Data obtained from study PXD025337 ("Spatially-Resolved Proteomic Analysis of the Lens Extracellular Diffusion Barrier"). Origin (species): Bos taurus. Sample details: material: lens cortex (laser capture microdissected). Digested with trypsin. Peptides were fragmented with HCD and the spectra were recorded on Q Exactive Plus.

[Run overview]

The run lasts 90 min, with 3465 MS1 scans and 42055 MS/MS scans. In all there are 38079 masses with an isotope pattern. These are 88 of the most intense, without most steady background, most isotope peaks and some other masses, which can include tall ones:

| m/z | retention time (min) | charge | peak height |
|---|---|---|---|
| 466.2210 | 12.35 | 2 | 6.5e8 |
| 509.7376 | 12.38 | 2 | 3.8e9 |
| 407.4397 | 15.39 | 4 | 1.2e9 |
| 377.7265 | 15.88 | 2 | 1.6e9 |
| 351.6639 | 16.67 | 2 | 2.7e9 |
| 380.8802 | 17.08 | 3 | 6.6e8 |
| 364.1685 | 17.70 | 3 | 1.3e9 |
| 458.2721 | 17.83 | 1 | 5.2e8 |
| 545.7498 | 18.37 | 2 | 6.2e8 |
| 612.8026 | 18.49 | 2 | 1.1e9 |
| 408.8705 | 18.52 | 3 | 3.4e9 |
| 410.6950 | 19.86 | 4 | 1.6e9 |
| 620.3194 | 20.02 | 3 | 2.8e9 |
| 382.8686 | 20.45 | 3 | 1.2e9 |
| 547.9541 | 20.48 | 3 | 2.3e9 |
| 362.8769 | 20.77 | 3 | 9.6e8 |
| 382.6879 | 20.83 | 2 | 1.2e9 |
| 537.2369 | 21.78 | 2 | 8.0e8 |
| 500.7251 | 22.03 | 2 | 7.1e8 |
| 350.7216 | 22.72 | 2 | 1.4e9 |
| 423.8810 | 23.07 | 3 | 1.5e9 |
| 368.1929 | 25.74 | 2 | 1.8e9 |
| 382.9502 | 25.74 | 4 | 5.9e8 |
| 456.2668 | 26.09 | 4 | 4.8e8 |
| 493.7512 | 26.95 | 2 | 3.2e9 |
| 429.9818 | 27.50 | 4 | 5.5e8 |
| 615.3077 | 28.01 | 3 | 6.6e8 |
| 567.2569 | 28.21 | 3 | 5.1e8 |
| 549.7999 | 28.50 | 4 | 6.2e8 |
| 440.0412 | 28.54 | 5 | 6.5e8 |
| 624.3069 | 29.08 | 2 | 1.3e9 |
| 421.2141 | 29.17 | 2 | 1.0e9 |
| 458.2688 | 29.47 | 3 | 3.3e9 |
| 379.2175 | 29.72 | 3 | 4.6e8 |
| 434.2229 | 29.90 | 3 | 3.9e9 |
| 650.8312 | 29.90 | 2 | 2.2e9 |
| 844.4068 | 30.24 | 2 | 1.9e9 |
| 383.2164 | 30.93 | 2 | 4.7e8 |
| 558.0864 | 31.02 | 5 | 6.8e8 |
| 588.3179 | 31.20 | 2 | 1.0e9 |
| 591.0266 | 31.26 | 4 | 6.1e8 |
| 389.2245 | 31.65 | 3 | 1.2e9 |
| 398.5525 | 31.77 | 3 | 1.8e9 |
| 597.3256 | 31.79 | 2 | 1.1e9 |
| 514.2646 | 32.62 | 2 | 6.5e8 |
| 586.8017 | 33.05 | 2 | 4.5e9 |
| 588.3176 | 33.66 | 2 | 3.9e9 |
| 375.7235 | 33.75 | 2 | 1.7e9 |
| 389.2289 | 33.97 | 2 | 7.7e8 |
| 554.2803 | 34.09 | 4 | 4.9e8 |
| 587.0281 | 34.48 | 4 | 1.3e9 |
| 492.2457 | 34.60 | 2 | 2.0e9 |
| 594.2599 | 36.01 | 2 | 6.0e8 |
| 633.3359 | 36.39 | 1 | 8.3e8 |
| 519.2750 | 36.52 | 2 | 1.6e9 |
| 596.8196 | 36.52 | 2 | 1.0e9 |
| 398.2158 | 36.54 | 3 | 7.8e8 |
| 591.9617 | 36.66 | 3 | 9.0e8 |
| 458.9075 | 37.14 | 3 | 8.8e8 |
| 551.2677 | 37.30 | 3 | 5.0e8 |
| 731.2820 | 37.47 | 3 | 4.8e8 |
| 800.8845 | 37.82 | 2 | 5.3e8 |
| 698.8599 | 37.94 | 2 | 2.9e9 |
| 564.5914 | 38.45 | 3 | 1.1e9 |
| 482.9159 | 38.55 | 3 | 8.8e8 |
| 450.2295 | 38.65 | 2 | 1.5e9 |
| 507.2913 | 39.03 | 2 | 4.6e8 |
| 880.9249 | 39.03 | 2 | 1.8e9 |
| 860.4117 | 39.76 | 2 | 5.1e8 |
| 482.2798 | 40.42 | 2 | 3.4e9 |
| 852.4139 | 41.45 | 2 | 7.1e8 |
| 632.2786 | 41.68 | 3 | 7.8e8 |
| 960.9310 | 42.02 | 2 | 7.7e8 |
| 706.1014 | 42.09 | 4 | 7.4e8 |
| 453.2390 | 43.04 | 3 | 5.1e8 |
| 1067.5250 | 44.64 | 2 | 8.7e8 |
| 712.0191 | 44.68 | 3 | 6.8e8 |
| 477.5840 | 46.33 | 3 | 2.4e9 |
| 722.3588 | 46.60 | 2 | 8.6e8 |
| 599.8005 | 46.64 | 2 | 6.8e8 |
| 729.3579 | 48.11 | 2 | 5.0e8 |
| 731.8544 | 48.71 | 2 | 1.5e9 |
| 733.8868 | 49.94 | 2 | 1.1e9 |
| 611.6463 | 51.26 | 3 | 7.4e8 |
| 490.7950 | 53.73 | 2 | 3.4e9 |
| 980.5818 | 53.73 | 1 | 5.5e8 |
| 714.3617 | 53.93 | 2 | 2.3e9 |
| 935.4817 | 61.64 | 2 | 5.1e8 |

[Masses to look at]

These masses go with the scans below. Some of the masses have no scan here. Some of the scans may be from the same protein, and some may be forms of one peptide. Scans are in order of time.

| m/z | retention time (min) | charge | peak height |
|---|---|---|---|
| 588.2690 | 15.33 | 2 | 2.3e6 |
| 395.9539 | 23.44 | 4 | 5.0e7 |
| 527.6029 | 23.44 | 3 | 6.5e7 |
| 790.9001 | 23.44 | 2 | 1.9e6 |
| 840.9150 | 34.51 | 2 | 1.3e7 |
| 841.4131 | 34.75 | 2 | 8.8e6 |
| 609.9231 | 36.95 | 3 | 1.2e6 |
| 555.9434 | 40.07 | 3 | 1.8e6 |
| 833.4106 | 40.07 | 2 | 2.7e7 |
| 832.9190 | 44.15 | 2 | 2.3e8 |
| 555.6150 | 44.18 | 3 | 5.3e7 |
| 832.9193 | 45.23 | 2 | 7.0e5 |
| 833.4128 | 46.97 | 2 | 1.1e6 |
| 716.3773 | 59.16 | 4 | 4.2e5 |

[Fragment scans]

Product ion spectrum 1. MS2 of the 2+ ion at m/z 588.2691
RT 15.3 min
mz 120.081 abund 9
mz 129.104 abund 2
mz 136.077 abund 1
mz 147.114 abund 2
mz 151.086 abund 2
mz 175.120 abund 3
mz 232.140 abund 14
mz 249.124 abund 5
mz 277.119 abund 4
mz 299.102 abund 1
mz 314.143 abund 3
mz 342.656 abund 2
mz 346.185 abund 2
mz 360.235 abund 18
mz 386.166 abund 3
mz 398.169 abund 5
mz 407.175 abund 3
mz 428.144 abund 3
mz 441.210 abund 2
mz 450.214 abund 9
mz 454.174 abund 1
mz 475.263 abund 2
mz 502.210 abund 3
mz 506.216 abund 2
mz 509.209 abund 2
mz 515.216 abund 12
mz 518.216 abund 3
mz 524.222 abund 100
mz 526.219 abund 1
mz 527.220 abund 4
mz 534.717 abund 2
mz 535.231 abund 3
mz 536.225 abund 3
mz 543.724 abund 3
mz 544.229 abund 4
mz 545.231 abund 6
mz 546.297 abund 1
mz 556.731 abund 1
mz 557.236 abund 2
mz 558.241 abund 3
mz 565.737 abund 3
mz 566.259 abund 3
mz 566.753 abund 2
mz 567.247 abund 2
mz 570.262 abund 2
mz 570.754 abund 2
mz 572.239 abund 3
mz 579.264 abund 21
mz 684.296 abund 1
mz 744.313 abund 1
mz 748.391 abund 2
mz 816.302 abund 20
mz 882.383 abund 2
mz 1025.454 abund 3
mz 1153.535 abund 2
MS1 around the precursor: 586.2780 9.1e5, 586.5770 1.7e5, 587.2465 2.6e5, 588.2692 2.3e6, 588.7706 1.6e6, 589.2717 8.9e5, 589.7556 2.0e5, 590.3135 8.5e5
Fragment annotation:
147.114	y1 +K
360.235	y3 +GR
475.263	y4 +D
546.297	y5 +A
748.391	y7 +TT
299.102	b2 +FE(na)
428.144	b3 +E
816.302	b7
515.216	b9 2+ +GR
129.104	y1-H2O
506.216	b9-H2O 2+
579.264	parent-H2O 2+
120.081	imm F
Proposed peptides:
1. FEETTADGRK, carrying a sodium ion in place of a proton (+21.982 Da) at an undetermined site: high, 90%
Protein: Fatty acid-binding protein 5 (FABP5, P55052)

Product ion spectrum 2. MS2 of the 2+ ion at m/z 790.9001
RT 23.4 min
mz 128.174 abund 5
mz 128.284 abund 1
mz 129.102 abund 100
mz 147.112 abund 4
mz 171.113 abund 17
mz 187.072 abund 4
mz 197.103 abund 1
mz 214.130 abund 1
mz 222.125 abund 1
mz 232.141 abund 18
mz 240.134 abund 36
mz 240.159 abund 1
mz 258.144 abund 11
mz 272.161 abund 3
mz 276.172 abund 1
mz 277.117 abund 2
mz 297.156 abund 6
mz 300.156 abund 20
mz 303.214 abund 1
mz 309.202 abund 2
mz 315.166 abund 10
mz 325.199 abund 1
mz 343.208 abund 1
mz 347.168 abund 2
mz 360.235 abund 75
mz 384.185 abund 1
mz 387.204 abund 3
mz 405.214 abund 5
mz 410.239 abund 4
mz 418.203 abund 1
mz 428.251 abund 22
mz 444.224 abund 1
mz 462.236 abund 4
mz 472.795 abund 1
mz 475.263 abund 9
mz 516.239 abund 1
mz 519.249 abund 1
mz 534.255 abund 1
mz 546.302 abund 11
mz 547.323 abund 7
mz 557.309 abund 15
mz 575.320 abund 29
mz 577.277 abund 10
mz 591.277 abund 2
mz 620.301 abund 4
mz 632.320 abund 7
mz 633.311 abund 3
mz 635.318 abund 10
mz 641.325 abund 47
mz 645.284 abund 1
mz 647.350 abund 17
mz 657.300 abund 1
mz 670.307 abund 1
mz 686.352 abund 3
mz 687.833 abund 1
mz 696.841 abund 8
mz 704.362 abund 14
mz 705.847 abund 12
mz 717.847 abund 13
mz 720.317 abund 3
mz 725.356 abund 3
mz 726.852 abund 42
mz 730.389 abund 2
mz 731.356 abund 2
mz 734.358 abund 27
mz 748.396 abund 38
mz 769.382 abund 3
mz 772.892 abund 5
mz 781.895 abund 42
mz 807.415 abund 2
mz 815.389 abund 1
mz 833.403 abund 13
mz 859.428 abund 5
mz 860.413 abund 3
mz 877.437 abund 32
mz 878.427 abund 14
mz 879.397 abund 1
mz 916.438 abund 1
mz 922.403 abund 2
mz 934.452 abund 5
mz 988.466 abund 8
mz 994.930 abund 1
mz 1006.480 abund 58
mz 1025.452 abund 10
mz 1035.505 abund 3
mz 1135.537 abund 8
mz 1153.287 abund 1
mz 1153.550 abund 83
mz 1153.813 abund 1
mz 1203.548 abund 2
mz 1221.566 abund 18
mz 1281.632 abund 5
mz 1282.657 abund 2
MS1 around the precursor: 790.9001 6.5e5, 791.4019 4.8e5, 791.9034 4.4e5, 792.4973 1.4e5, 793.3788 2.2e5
Compared with scan 1, this peptide measures about 405.26 Da heavier. The peaks in common include that scan's y1, y3, y4, y5 and y7. Shifted by that mass, divided by the ion's charge: that scan's b2 to 704.362 (b6 here), b3 to 833.403 (b7 here), b7 to 1221.566 (b11 here), b9 2+ to 717.847 (b13 2+ here).
Fragment annotation:
147.112	y1 +K
303.214	y2 +R
360.235	y3 +G
475.263	y4 +D
546.302	y5 +A
647.350	y6 +T
748.396	y7 +T
877.437	y8 +E
1006.480	y9 +E
1153.550	y10 +F
577.277	y10 2+
641.325	y11 2+ +K
705.847	y12 2+ +E
734.358	y13 2+ +G
171.113	b2 +LG
300.156	b3 +E
428.251	b4 +K
575.320	b5 +F
704.362	b6 +E
833.403	b7 +E
934.452	b8 +T
1035.505	b9 +T
1221.566	b11 +AD
717.847	b13 2+ +GR
129.102	y1-H2O
343.208	y3-NH3
730.389	y7-H2O
859.428	y8-H2O
860.413	y8-NH3
988.466	y9-H2O
1135.537	y10-H2O
632.320	y11-H2O 2+
696.841	y12-H2O 2+
725.356	y13-H2O 2+
410.239	b4-H2O
557.309	b5-H2O
686.352	b6-H2O
815.389	b7-H2O
916.438	b8-H2O
1203.548	b11-H2O
272.161	a3
547.323	a5
781.895	parent-H2O 2+
187.072	internal-GE
214.130	internal-GR
240.134	internal-EK-H2O
258.144	internal-EK
276.172	internal-KF
277.117	internal-FE
297.156	internal-GEK-H2O
315.166	internal-GEK
387.204	internal-EKF-H2O
405.214	internal-EKF
462.236	internal-GEKF
534.255	internal-EKFE
Proposed peptides:
1. LGEKFEETTADGRK: very high, 99%
Protein: Fatty acid-binding protein 5 (FABP5, P55052)

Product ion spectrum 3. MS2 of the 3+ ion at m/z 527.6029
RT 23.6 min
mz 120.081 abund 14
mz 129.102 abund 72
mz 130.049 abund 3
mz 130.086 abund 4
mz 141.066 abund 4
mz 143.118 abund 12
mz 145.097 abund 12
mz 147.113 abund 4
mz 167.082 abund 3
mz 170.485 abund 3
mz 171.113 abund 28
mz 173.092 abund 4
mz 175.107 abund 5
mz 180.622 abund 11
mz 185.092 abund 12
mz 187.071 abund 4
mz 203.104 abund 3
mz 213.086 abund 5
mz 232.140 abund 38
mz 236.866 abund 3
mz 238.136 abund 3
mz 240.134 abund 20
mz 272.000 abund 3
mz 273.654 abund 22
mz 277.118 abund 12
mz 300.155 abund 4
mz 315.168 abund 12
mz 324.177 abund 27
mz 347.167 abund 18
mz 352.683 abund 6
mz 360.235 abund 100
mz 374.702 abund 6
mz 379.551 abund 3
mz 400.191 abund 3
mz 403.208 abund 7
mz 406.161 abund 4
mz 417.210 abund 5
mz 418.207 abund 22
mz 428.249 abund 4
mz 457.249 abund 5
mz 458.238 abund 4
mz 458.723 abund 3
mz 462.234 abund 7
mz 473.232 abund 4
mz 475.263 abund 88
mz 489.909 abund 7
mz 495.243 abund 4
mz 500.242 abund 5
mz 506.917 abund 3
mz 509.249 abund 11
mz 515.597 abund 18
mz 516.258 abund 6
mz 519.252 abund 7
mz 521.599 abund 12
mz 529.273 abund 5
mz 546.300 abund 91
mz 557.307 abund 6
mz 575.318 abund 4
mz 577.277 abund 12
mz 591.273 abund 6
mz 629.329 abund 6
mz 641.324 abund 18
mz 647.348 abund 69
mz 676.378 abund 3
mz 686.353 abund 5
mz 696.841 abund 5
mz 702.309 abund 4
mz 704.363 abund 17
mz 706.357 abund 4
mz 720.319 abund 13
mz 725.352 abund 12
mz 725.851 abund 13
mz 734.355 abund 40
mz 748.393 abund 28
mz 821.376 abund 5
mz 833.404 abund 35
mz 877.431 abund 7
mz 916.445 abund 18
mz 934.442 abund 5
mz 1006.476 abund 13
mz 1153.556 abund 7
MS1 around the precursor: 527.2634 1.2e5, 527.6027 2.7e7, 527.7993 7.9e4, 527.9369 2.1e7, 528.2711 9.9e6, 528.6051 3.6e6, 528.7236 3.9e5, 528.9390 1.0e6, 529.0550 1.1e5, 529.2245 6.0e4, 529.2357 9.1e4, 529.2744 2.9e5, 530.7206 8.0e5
Same neutral mass as scan 2, in a different charge state and at about the same time. Shared peaks include scan 2's y6, y7, y8, y9, y10, y10 2+, y11 2+ and y13 2+.
Fragment annotation:
147.113	y1 +K
360.235	y3 +GR
180.622	y3 2+
475.263	y4 +D
238.136	y4 2+
546.300	y5 +A
273.654	y5 2+
647.348	y6 +T
324.177	y6 2+
748.393	y7 +T
374.702	y7 2+
877.431	y8 +E
1006.476	y9 +E
1153.556	y10 +F
577.277	y10 2+
641.324	y11 2+ +K
734.355	y13 2+ +GE
489.909	y13 3+
171.113	b2 +LG
300.155	b3 +E
428.249	b4 +K
575.318	b5 +F
704.363	b6 +E
352.683	b6 2+
833.404	b7 +E
417.210	b7 2+
934.442	b8 +T
129.102	y1-H2O
130.086	y1-NH3
457.249	y4-H2O
458.238	y4-NH3
529.273	y5-NH3
629.329	y6-H2O
315.168	y6-H2O 2+
696.841	y12-H2O 2+
725.352	y13-H2O 2+
725.851	y13-NH3 2+
557.307	b5-H2O
686.353	b6-H2O
916.445	b8-H2O
458.723	b8-H2O 2+
509.249	b9-H2O 2+
143.118	a2
521.599	parent-H2O 3+
145.097	internal-TA-CO
173.092	internal-TA
175.107	internal-TT-CO
185.092	internal-TT-H2O
187.071	internal-GE
203.104	internal-TT
277.118	internal-FE
400.191	internal-ADGR
406.161	internal-FEE
462.234	internal-GEKF
120.081	imm F
Proposed peptides:
1. LGEKFEETTADGRK: very high, 99%
Protein: Fatty acid-binding protein 5 (FABP5, P55052)

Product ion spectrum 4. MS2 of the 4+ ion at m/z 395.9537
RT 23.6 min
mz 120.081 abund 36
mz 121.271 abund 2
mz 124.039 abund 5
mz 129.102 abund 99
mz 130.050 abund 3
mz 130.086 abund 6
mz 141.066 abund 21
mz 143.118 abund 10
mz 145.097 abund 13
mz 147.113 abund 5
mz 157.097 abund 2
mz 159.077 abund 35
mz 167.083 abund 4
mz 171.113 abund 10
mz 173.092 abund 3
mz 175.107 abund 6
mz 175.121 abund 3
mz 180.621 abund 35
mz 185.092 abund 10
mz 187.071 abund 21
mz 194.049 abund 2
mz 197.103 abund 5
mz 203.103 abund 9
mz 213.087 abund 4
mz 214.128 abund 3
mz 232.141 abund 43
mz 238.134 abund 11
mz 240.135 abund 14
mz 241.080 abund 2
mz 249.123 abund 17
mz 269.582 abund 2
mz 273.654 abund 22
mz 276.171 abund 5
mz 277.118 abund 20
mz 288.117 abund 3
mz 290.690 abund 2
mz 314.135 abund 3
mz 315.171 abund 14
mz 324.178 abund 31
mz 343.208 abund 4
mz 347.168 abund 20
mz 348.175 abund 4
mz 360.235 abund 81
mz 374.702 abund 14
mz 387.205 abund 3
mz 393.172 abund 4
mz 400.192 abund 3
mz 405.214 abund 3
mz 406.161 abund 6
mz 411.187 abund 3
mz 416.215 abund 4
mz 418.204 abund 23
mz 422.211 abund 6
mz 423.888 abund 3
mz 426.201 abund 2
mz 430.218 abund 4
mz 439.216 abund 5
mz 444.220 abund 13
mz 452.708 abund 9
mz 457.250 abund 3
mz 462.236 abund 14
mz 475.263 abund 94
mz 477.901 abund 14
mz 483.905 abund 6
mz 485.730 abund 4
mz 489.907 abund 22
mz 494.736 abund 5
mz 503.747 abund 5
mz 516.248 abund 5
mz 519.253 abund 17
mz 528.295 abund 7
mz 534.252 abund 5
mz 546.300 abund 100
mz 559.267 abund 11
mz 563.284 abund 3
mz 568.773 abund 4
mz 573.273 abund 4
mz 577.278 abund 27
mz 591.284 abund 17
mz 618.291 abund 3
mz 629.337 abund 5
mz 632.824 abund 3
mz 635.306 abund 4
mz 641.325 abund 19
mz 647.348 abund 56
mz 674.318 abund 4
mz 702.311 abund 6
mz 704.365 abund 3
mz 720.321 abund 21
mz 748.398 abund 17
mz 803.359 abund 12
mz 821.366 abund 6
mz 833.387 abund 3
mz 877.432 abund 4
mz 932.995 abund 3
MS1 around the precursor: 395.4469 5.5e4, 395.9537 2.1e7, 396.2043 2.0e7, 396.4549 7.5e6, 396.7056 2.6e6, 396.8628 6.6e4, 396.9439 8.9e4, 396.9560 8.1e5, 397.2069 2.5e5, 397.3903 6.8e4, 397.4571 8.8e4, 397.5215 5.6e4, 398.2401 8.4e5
Same neutral mass as scan 2, in a different charge state and at about the same time. Shared peaks include scan 2's y3, y4, y5, y6, y7, y8, y10 2+ and y11 2+.
Fragment annotation:
147.113	y1 +K
360.235	y3 +GR
180.621	y3 2+
475.263	y4 +D
238.134	y4 2+
546.300	y5 +A
273.654	y5 2+
647.348	y6 +T
324.178	y6 2+
748.398	y7 +T
374.702	y7 2+
877.432	y8 +E
503.747	y9 2+ +E
577.278	y10 2+ +F
641.325	y11 2+ +K
489.907	y13 3+ +GE
171.113	b2 +LG
704.365	b6
129.102	y1-H2O
130.086	y1-NH3
343.208	y3-NH3
457.250	y4-H2O
528.295	y5-H2O
629.337	y6-H2O
315.171	y6-H2O 2+
430.218	y8-H2O 2+
494.736	y9-H2O 2+
143.118	a2
145.097	internal-TA-CO
159.077	internal-GE-CO
173.092	internal-TA
175.107	internal-TT-CO
185.092	internal-TT-H2O
187.071	internal-GE
203.103	internal-TT
214.128	internal-GR
249.123	internal-FE-CO
276.171	internal-KF
277.118	internal-FE
288.117	internal-TAD
387.205	internal-EKF-H2O
400.192	internal-ADGR
405.214	internal-EKF
406.161	internal-FEE
462.236	internal-GEKF
120.081	imm F
Proposed peptides:
1. LGEKFEETTADGRK: very high, 99%
Protein: Fatty acid-binding protein 5 (FABP5, P55052)

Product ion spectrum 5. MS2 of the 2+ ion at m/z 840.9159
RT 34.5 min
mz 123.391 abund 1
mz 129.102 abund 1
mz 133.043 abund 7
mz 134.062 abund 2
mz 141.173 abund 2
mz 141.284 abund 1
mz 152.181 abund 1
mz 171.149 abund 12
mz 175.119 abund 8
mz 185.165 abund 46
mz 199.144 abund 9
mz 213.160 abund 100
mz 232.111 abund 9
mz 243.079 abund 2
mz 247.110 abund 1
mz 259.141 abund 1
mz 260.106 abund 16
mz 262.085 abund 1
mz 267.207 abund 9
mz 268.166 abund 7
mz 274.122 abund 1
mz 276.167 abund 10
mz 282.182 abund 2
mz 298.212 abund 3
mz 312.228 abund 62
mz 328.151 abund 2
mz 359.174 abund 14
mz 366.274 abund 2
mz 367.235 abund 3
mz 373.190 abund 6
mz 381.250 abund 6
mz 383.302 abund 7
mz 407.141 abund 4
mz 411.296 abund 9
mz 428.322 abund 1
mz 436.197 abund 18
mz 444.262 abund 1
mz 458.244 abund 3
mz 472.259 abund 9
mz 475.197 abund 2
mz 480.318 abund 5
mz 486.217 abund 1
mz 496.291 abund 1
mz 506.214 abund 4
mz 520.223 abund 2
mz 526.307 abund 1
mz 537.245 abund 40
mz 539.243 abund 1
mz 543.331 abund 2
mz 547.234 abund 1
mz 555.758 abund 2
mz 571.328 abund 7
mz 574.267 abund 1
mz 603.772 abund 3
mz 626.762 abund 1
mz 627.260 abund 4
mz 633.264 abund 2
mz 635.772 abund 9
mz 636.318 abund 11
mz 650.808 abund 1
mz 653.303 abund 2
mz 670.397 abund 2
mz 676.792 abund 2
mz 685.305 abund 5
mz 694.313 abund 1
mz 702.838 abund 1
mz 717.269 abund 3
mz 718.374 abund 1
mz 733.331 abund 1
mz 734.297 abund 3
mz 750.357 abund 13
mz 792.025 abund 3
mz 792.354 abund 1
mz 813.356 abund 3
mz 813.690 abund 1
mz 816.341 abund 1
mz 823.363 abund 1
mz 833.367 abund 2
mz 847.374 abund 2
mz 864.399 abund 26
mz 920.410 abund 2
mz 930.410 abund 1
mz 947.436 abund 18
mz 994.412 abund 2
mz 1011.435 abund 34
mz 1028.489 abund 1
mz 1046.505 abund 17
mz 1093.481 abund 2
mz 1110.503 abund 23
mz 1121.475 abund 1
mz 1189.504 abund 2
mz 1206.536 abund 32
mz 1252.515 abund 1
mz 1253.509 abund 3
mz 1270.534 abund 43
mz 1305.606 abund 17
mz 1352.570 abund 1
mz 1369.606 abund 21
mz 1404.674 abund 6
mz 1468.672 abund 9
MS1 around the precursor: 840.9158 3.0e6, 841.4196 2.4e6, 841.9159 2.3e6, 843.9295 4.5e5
Fragment annotation:
175.119	y1 +R
276.167	y2 +T
436.197	y3 +C(cam)
537.245	y4 +T
636.318	y5 +V
750.357	y6 +N
864.399	y7 +N
1011.435	y8 +M(ox)
1110.503	y9 +V
555.758	y9 2+
1270.534	y10 +C(cam)
635.772	y10 2+
1369.606	y11 +V
685.305	y11 2+
1468.672	y12 +V
213.160	b2 +LV
312.228	b3 +V
411.296	b4 +V
571.328	b5 +C(cam)
670.397	b6 +V
259.141	y2-NH3
520.223	y4-NH3
733.331	y6-NH3
847.374	y7-NH3
947.436	y8-CH4SO
994.412	y8-NH3
1046.505	y9-CH4SO
1093.481	y9-NH3
1206.536	y10-CH4SO
1252.515	y10-H2O
1253.509	y10-NH3
603.772	y10-CH4SO 2+
626.762	y10-H2O 2+
627.260	y10-NH3 2+
1305.606	y11-CH4SO
1352.570	y11-NH3
653.303	y11-CH4SO 2+
676.792	y11-NH3 2+
1404.674	y12-CH4SO
1028.489	b9-NH3
185.165	a2
383.302	a4
543.331	a5
171.149	internal-VV-CO
199.144	internal-VV
232.111	internal-VC(cam)-CO
247.110	internal-VM(ox)
260.106	internal-VC(cam)
262.085	internal-M(ox)N
298.212	internal-VVV
359.174	internal-VVC(cam)
407.141	internal-C(cam)VM(ox)
458.244	internal-VVVC(cam)
475.197	internal-VM(ox)NN
506.214	internal-VC(cam)VM(ox)
133.043	imm C(cam)
Proposed peptides:
1. LVVVC(cam)VM(ox)NNVTC(cam)TR: very high, 99%
Protein: Fatty acid-binding protein 5 (FABP5, P55052)

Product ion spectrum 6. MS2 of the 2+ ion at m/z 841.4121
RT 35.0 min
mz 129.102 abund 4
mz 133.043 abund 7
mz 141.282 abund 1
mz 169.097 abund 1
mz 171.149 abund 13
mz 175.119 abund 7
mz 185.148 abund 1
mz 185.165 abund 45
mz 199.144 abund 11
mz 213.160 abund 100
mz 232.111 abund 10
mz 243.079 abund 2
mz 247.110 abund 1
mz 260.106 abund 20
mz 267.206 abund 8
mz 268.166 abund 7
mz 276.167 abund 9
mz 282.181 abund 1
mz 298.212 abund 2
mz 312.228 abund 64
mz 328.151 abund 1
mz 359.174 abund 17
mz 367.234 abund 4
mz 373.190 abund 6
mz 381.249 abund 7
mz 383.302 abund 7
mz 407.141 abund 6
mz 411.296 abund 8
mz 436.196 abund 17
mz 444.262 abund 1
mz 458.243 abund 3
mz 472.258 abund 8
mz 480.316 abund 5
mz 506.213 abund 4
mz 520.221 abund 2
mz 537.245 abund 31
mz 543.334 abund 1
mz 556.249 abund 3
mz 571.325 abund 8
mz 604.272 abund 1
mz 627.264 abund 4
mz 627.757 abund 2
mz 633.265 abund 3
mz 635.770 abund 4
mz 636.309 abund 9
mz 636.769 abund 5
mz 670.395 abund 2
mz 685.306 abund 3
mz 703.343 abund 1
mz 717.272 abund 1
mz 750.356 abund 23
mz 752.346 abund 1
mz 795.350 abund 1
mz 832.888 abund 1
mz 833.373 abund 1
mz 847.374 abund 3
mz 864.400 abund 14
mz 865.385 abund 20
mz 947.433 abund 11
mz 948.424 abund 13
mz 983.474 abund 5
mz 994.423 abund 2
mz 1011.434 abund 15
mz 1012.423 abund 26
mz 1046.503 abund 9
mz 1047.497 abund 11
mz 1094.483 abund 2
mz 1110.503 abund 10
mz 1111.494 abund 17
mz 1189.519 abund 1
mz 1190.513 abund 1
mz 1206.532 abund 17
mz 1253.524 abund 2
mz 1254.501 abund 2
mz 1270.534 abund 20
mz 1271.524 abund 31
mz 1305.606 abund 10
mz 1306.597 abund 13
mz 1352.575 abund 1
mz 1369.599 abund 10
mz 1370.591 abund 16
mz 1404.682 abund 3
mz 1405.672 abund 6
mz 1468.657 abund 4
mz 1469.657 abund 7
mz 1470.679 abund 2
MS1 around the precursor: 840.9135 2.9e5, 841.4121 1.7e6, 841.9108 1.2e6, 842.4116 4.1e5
Fragment annotation:
175.119	y1 +R
276.167	y2 +T
436.196	y3 +C(cam)
537.245	y4 +T
636.309	y5 +V
750.356	y6 +N
864.400	y7 +N
1011.434	y8 +M(ox)
1110.503	y9 +V
1270.534	y10 +C(cam)
635.770	y10 2+
1369.599	y11 +V
685.306	y11 2+
1468.657	y12 +V
213.160	b2 +LV
312.228	b3 +V
411.296	b4 +V
571.325	b5 +C(cam)
670.395	b6 +V
1405.672	b12
520.221	y4-NH3
847.374	y7-NH3
947.433	y8-CH4SO
1046.503	y9-CH4SO
1206.532	y10-CH4SO
1305.606	y11-CH4SO
1352.575	y11-NH3
185.165	a2
383.302	a4
543.334	a5
171.149	internal-VV-CO
199.144	internal-VV
232.111	internal-VC(cam)-CO
247.110	internal-VM(ox)
260.106	internal-VC(cam)
298.212	internal-VVV
359.174	internal-VVC(cam)
407.141	internal-C(cam)VM(ox)
458.243	internal-VVVC(cam)
506.213	internal-VC(cam)VM(ox)
133.043	imm C(cam)
1047.497	y9-CH4SO iso1
1370.591	y11 iso1
1469.657	y12 iso1
Proposed peptides:
1. LVVVC(cam)VM(ox)NNVTC(cam)TR with an M+1 precursor: moderate, 80%
2. LVVVC(cam)VM(ox)N(deam)NVTC(cam)TR: very low, 5%
Protein: Fatty acid-binding protein 5 (FABP5, P55052)

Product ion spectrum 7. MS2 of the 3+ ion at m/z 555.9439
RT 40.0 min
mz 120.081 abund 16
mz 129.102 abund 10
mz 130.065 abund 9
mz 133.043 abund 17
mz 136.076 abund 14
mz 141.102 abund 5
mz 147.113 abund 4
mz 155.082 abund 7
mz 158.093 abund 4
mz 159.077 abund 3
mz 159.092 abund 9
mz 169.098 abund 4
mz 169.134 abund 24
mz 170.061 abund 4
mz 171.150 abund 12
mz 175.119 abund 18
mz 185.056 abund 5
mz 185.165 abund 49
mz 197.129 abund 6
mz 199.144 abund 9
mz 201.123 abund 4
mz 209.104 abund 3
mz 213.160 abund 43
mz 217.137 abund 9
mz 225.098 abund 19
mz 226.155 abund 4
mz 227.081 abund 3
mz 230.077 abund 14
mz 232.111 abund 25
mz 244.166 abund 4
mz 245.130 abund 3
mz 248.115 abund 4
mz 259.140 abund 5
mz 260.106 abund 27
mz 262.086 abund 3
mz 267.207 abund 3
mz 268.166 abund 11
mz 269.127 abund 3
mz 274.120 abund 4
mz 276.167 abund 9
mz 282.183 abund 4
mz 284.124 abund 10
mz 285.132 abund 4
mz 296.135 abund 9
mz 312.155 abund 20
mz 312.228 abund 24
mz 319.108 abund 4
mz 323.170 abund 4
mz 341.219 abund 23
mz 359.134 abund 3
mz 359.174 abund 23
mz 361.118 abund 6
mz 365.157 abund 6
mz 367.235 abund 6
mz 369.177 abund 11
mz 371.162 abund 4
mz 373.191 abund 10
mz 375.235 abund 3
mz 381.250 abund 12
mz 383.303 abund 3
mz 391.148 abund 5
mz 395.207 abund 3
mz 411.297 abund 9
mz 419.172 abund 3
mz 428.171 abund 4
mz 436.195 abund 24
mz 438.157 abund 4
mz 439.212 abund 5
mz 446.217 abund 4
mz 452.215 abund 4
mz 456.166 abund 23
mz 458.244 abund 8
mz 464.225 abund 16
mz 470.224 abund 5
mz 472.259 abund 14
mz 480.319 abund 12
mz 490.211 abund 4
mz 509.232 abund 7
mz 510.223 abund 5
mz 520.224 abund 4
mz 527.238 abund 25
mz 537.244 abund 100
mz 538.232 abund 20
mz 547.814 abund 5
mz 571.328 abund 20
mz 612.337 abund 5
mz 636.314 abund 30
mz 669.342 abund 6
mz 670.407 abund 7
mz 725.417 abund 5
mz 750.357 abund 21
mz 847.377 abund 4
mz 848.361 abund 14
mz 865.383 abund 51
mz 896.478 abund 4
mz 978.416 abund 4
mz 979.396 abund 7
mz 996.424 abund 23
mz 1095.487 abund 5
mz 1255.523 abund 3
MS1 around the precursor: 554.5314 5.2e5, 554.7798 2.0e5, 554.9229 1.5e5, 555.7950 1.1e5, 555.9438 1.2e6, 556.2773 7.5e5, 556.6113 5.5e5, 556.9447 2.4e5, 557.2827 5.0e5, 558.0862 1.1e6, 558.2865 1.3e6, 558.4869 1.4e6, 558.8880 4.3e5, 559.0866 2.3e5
Against scan 5, this peptide measures about 15.01 Da lighter. Recurring here: scan 5's b4, b5, y1, y2, y3, y4, y5 and y6. Shifted by that mass: that scan's y8 to 996.424, y9 to 1095.487, y10 to 1255.523.
Fragment annotation:
175.119	y1 +R
276.167	y2 +T
436.195	y3 +C(cam)
537.244	y4 +T
269.127	y4 2+
636.314	y5 +V
750.357	y6 +N
865.383	y7 +N(deam)
996.424	y8 +M
1095.487	y9 +V
1255.523	y10 +C(cam)
213.160	b2 +LV
312.228	b3 +V
411.297	b4 +V
571.328	b5 +C(cam)
158.093	y1-NH3
259.140	y2-NH3
419.172	y3-NH3
520.224	y4-NH3
847.377	y7-H2O
848.361	y7-NH3
978.416	y8-H2O
979.396	y8-NH3
185.165	a2
383.303	a4
171.150	internal-VV-CO
199.144	internal-VV
201.123	internal-VT
230.077	internal-N(deam)N
232.111	internal-VC(cam)-CO
260.106	internal-VC(cam)
262.086	internal-TC(cam)
359.174	internal-VVC(cam)
361.118	internal-MN(deam)N
391.148	internal-C(cam)VM
458.244	internal-VVVC(cam)
133.043	imm C(cam)
Proposed peptides:
1. LVVVC(cam)VMN(deam)NVTC(cam)TR: high, 95%
Protein: Fatty acid-binding protein 5 (FABP5, P55052)

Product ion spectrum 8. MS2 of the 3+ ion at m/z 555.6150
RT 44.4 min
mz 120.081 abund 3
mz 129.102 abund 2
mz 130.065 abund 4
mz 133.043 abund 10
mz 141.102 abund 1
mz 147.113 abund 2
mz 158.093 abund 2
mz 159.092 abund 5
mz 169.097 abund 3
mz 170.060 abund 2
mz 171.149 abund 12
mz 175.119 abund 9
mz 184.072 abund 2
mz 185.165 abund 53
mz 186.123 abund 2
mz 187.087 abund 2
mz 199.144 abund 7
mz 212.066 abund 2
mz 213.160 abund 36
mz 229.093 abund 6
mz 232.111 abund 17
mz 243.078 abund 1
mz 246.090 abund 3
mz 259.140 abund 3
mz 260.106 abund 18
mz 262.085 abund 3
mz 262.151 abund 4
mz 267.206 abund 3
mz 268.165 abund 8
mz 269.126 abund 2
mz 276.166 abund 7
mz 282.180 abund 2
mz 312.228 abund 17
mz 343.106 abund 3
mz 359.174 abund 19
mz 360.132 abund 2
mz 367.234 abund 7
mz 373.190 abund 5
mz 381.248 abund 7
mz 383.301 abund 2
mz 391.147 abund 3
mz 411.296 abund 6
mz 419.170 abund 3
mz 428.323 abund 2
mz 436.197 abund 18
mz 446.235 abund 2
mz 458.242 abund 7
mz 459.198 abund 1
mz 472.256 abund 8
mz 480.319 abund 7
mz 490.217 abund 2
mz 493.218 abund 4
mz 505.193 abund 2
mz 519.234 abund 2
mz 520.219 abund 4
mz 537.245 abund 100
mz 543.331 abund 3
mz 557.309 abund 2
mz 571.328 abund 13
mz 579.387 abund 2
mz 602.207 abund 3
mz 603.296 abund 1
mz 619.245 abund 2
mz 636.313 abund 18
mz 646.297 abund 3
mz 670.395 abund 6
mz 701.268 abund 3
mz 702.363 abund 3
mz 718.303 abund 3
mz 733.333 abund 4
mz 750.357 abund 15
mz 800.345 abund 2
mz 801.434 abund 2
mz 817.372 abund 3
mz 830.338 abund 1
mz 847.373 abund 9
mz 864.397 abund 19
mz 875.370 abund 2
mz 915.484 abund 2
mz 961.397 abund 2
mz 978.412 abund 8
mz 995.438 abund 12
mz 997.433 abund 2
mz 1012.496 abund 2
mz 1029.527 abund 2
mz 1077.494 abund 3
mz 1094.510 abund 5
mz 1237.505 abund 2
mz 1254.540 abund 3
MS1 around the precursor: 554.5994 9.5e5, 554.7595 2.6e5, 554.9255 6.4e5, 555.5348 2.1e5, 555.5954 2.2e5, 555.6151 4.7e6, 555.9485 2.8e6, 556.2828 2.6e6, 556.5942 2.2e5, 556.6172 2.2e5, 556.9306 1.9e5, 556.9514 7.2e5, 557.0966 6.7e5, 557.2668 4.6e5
Relative to scan 7, this peptide measures about 0.99 Da lighter. Shared peaks include scan 7's b5, y1, y2, y3, y4, y4 2+, y5 and y6. Shifted by that mass: scan 7's y7 to 864.397, y8 to 995.438, y9 to 1094.510, y10 to 1254.540.
Fragment annotation:
175.119	y1 +R
276.166	y2 +T
436.197	y3 +C(cam)
537.245	y4 +T
269.126	y4 2+
636.313	y5 +V
750.357	y6 +N
864.397	y7 +N
995.438	y8 +M
1094.510	y9 +V
1254.540	y10 +C(cam)
213.160	b2 +LV
312.228	b3 +V
411.296	b4 +V
571.328	b5 +C(cam)
670.395	b6 +V
801.434	b7 +M
915.484	b8 +N
1029.527	b9 +N
158.093	y1-NH3
259.140	y2-NH3
419.170	y3-NH3
519.234	y4-H2O
520.219	y4-NH3
733.333	y6-NH3
847.373	y7-NH3
978.412	y8-NH3
1237.505	y10-NH3
1012.496	b9-NH3
185.165	a2
383.301	a4
543.331	a5
171.149	internal-VV-CO
199.144	internal-VV
229.093	internal-NN
232.111	internal-VC(cam)-CO
246.090	internal-MN
260.106	internal-VC(cam)
262.085	internal-TC(cam)
359.174	internal-VVC(cam)
360.132	internal-MNN
391.147	internal-C(cam)VM
458.242	internal-VVVC(cam)
490.217	internal-VC(cam)VM
505.193	internal-C(cam)VMN
133.043	imm C(cam)
Proposed peptides:
1. LVVVC(cam)VMNNVTC(cam)TR: very high, 99%
Protein: Fatty acid-binding protein 5 (FABP5, P55052)

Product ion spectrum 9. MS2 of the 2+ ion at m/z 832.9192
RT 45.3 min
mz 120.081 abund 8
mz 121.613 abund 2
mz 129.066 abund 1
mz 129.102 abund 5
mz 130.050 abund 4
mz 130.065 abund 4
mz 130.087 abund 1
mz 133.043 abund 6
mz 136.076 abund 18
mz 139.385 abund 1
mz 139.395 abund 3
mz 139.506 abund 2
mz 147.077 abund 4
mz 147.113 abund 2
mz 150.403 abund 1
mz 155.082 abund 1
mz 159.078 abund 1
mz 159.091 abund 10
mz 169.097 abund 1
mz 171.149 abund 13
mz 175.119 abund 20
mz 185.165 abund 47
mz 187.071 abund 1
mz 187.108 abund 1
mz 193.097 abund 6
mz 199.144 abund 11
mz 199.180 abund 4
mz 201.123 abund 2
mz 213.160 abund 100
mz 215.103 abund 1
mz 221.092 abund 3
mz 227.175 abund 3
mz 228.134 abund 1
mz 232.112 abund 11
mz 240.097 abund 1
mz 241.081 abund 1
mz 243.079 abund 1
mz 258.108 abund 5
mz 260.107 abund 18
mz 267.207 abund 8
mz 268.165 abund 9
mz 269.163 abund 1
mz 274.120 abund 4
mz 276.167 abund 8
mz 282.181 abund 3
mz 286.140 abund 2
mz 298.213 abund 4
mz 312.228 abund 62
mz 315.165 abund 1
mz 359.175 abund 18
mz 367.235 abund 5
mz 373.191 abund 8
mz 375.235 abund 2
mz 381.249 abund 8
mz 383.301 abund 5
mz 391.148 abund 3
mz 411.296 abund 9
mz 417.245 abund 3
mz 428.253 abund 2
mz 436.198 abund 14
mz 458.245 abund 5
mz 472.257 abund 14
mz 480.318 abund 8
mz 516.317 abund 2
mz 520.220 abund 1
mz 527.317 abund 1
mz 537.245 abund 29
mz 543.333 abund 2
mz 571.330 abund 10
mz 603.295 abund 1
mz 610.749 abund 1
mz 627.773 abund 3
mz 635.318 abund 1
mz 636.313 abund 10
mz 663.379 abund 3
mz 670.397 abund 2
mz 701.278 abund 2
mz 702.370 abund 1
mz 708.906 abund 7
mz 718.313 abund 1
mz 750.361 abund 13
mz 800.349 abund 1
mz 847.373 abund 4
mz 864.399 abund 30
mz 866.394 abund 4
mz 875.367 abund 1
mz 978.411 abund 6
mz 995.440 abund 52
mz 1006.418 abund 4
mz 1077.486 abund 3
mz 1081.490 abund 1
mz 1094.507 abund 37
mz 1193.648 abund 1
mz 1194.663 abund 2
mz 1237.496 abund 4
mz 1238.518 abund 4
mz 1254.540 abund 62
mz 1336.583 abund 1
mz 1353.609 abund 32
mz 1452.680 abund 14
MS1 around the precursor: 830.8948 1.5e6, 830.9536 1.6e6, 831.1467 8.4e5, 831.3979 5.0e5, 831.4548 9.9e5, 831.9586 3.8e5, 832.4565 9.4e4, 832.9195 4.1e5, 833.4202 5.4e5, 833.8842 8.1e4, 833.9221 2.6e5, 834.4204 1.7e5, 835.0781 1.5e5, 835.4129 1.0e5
The same neutral mass as scan 8, in a different charge state. Recurring here: scan 8's y3, y4, y5, y6, y7, y8, y9 and y10.
Fragment annotation:
175.119	y1 +R
276.167	y2 +T
436.198	y3 +C(cam)
537.245	y4 +T
636.313	y5 +V
750.361	y6 +N
864.399	y7 +N
995.440	y8 +M
1094.507	y9 +V
1254.540	y10 +C(cam)
627.773	y10 2+
1353.609	y11 +V
1452.680	y12 +V
213.160	b2 +LV
312.228	b3 +V
411.296	b4 +V
571.330	b5 +C(cam)
670.397	b6 +V
520.220	y4-NH3
847.373	y7-NH3
978.411	y8-NH3
1077.486	y9-NH3
1336.583	y11-NH3
185.165	a2
383.301	a4
543.333	a5
171.149	internal-VV-CO
199.144	internal-VV
201.123	internal-VT
232.112	internal-VC(cam)-CO
260.107	internal-VC(cam)
298.213	internal-VVV
315.165	internal-NVT
359.175	internal-VVC(cam)
391.148	internal-C(cam)VM
458.245	internal-VVVC(cam)
133.043	imm C(cam)
Proposed peptides:
1. LVVVC(cam)VMNNVTC(cam)TR: very high, 99%
Protein: Fatty acid-binding protein 5 (FABP5, P55052)

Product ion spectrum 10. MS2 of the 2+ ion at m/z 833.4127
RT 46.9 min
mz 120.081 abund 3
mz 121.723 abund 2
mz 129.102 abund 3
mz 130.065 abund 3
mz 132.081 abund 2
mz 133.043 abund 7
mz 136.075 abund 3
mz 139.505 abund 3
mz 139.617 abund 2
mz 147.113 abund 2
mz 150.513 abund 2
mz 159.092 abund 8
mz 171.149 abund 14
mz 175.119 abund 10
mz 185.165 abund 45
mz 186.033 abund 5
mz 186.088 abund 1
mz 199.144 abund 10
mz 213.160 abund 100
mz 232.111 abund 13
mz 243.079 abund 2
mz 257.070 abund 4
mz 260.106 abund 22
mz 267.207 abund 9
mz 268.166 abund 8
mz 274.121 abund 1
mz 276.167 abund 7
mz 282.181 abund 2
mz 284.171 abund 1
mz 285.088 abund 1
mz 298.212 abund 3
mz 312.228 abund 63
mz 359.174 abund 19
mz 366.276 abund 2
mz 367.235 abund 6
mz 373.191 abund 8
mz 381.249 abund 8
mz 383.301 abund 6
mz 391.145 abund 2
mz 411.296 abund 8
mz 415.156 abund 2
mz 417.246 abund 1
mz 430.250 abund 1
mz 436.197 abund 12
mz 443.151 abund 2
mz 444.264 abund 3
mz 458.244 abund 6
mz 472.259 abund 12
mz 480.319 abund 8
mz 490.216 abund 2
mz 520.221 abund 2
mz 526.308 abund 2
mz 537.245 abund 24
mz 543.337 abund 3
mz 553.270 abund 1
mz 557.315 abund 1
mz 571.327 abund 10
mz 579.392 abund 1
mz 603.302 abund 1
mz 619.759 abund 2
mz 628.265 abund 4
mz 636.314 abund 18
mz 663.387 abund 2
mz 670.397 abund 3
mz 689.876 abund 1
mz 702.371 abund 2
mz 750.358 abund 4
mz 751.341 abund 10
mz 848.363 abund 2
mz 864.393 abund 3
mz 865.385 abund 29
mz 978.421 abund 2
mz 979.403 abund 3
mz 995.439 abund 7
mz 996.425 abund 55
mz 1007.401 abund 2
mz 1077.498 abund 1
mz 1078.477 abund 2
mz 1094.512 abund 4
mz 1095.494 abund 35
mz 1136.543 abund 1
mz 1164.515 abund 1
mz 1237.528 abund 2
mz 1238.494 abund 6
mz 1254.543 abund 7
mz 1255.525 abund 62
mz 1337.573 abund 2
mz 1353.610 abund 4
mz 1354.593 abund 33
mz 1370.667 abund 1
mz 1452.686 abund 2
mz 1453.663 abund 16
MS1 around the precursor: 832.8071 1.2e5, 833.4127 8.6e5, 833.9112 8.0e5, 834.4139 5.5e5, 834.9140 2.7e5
The same neutral mass as scan 7, in a different charge state, but 7 min later. A modification may sit on another residue here, which would move the fragments between the two sites. The peaks in common include that scan's y2, y3, y4, y5, y7, y8, y9 and y10.
Fragment annotation:
175.119	y1 +R
276.167	y2 +T
436.197	y3 +C(cam)
537.245	y4 +T
636.314	y5 +V
751.341	y6 +N(deam)
865.385	y7 +N
996.425	y8 +M
1095.494	y9 +V
1255.525	y10 +C(cam)
628.265	y10 2+
1354.593	y11 +V
1453.663	y12 +V
213.160	b2 +LV
312.228	b3 +V
411.296	b4 +V
571.327	b5 +C(cam)
670.397	b6 +V
520.221	y4-NH3
848.363	y7-NH3
978.421	y8-H2O
979.403	y8-NH3
1078.477	y9-NH3
1238.494	y10-NH3
619.759	y10-NH3 2+
1337.573	y11-NH3
185.165	a2
383.301	a4
543.337	a5
171.149	internal-VV-CO
199.144	internal-VV
232.111	internal-VC(cam)-CO
260.106	internal-VC(cam)
298.212	internal-VVV
359.174	internal-VVC(cam)
391.145	internal-C(cam)VM
458.244	internal-VVVC(cam)
490.216	internal-VC(cam)VM
133.043	imm C(cam)
Proposed peptides:
1. LVVVC(cam)VMNN(deam)VTC(cam)TR: moderate, 80%
2. LVVVC(cam)VMN(deam)NVTC(cam)TR: very low, 15%
Protein: Fatty acid-binding protein 5 (FABP5, P55052)

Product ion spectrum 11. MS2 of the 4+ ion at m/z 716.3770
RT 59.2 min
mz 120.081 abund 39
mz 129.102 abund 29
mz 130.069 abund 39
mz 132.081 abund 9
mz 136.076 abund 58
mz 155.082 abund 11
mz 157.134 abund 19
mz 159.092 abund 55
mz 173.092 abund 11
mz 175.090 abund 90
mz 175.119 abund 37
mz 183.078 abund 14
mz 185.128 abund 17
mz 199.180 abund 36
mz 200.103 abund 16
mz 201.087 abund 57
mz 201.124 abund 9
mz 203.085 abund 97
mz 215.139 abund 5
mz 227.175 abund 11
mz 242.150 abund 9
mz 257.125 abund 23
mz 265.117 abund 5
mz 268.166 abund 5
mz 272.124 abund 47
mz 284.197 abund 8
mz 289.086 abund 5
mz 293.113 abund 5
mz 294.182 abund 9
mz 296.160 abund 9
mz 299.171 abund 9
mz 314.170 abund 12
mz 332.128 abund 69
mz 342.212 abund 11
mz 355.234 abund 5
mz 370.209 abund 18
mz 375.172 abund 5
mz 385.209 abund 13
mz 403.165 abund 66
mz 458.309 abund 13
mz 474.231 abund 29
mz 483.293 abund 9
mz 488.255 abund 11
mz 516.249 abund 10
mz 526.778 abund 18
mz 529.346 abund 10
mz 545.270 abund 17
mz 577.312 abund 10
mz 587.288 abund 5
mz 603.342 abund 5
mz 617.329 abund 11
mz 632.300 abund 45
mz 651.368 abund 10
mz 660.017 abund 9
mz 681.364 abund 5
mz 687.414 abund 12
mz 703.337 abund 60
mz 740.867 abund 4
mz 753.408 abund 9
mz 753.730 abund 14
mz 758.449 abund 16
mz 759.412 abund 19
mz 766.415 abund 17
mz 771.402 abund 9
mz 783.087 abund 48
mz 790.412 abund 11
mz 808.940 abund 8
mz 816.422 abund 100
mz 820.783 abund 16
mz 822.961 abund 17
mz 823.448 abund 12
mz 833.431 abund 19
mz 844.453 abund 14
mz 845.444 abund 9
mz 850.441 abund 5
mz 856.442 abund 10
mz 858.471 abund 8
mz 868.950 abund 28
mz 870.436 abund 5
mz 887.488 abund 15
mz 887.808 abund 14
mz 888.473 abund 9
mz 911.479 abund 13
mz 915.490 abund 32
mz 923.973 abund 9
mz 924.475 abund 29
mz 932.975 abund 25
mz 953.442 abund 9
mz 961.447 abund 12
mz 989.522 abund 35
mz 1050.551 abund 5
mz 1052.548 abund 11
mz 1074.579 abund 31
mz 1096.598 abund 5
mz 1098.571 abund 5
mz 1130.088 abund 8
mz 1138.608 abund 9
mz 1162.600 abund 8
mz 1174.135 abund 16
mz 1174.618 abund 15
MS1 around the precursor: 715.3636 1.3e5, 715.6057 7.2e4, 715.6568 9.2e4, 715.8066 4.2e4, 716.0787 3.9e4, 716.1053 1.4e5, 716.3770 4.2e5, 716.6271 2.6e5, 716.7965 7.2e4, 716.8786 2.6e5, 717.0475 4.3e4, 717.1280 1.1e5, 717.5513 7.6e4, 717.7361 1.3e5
Fragment annotation:
175.119	y1 +R
474.231	y4 +PSD
545.270	y5 +A
632.300	y6 +S
703.337	y7 +A
816.422	y8 +L
915.490	y9 +V
1052.548	y10 +H
526.778	y10 2+
740.867	y14 2+
833.431	y16 2+ +GK
868.950	y17 2+ +A
932.975	y18 2+ +Q
989.522	y19 2+ +I
660.017	y19 3+
1074.579	y21 2+ +GL
1138.608	y22 2+ +Q
759.412	y22 3+
783.087	y23 3+ +A
820.783	y24 3+ +I
844.453	y25 3+ +A
203.085	b2 +MA
332.128	b3 +E
403.165	b4 +A
516.249	b5 +I
587.288	b6 +A
923.973	y18-H2O 2+
924.475	y18-NH3 2+
1130.088	y22-NH3 2+
175.090	a2
375.172	a4
488.255	a5
157.134	internal-AI-CO
173.092	internal-AE-CO
183.078	internal-AE-H2O
185.128	internal-AI
199.180	internal-LI-CO
200.103	internal-AQ
201.087	internal-AE
227.175	internal-LI
242.150	internal-IQ
257.125	internal-AQG
272.124	internal-AEA
284.197	internal-GLI
296.160	internal-EAI-H2O
299.171	internal-QGL
314.170	internal-EAI
355.234	internal-LIQ
370.209	internal-IAQG
385.209	internal-AEAI
Proposed peptides:
1. MAEAIAQGLIQAGKVEAEHVLASAPSDR: very high, 99%
Protein: Pyrroline-5-carboxylate reductase 3 (PYCR3, Q58D08)

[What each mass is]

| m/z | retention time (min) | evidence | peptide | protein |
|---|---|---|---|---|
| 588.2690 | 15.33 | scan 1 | FEETTADGRK plus a sodium ion in place of a proton (+21.982 Da), site not determined | FABP5 |
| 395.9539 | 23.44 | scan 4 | LGEKFEETTADGRK | FABP5 |
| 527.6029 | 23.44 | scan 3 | LGEKFEETTADGRK | FABP5 |
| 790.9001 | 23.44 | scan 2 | LGEKFEETTADGRK | FABP5 |
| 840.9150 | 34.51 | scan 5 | LVVVC(cam)VM(ox)NNVTC(cam)TR | FABP5 |
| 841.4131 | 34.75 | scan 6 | LVVVC(cam)VM(ox)NNVTC(cam)TR with an M+1 precursor (uncertain) | FABP5 |
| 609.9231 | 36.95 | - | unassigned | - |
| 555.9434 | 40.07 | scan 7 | LVVVC(cam)VMN(deam)NVTC(cam)TR | FABP5 |
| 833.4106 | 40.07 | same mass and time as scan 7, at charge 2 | LVVVC(cam)VMN(deam)NVTC(cam)TR | FABP5 |
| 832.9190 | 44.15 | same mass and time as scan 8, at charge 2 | LVVVC(cam)VMNNVTC(cam)TR | FABP5 |
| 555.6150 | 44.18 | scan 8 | LVVVC(cam)VMNNVTC(cam)TR | FABP5 |
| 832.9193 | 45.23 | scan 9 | LVVVC(cam)VMNNVTC(cam)TR | FABP5 |
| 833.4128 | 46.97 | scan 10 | LVVVC(cam)VMNN(deam)VTC(cam)TR (site uncertain) | FABP5 |
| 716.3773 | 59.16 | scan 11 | MAEAIAQGLIQAGKVEAEHVLASAPSDR | PYCR3 |

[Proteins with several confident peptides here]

- Scans 1, 2, 3, 4, 5, 6, 7, 8, 9 and 10: 3 peptides of Fatty acid-binding protein 5 (FABP5, P55052). These scans cover residues 69-82 and 116-129 of its 135 residues.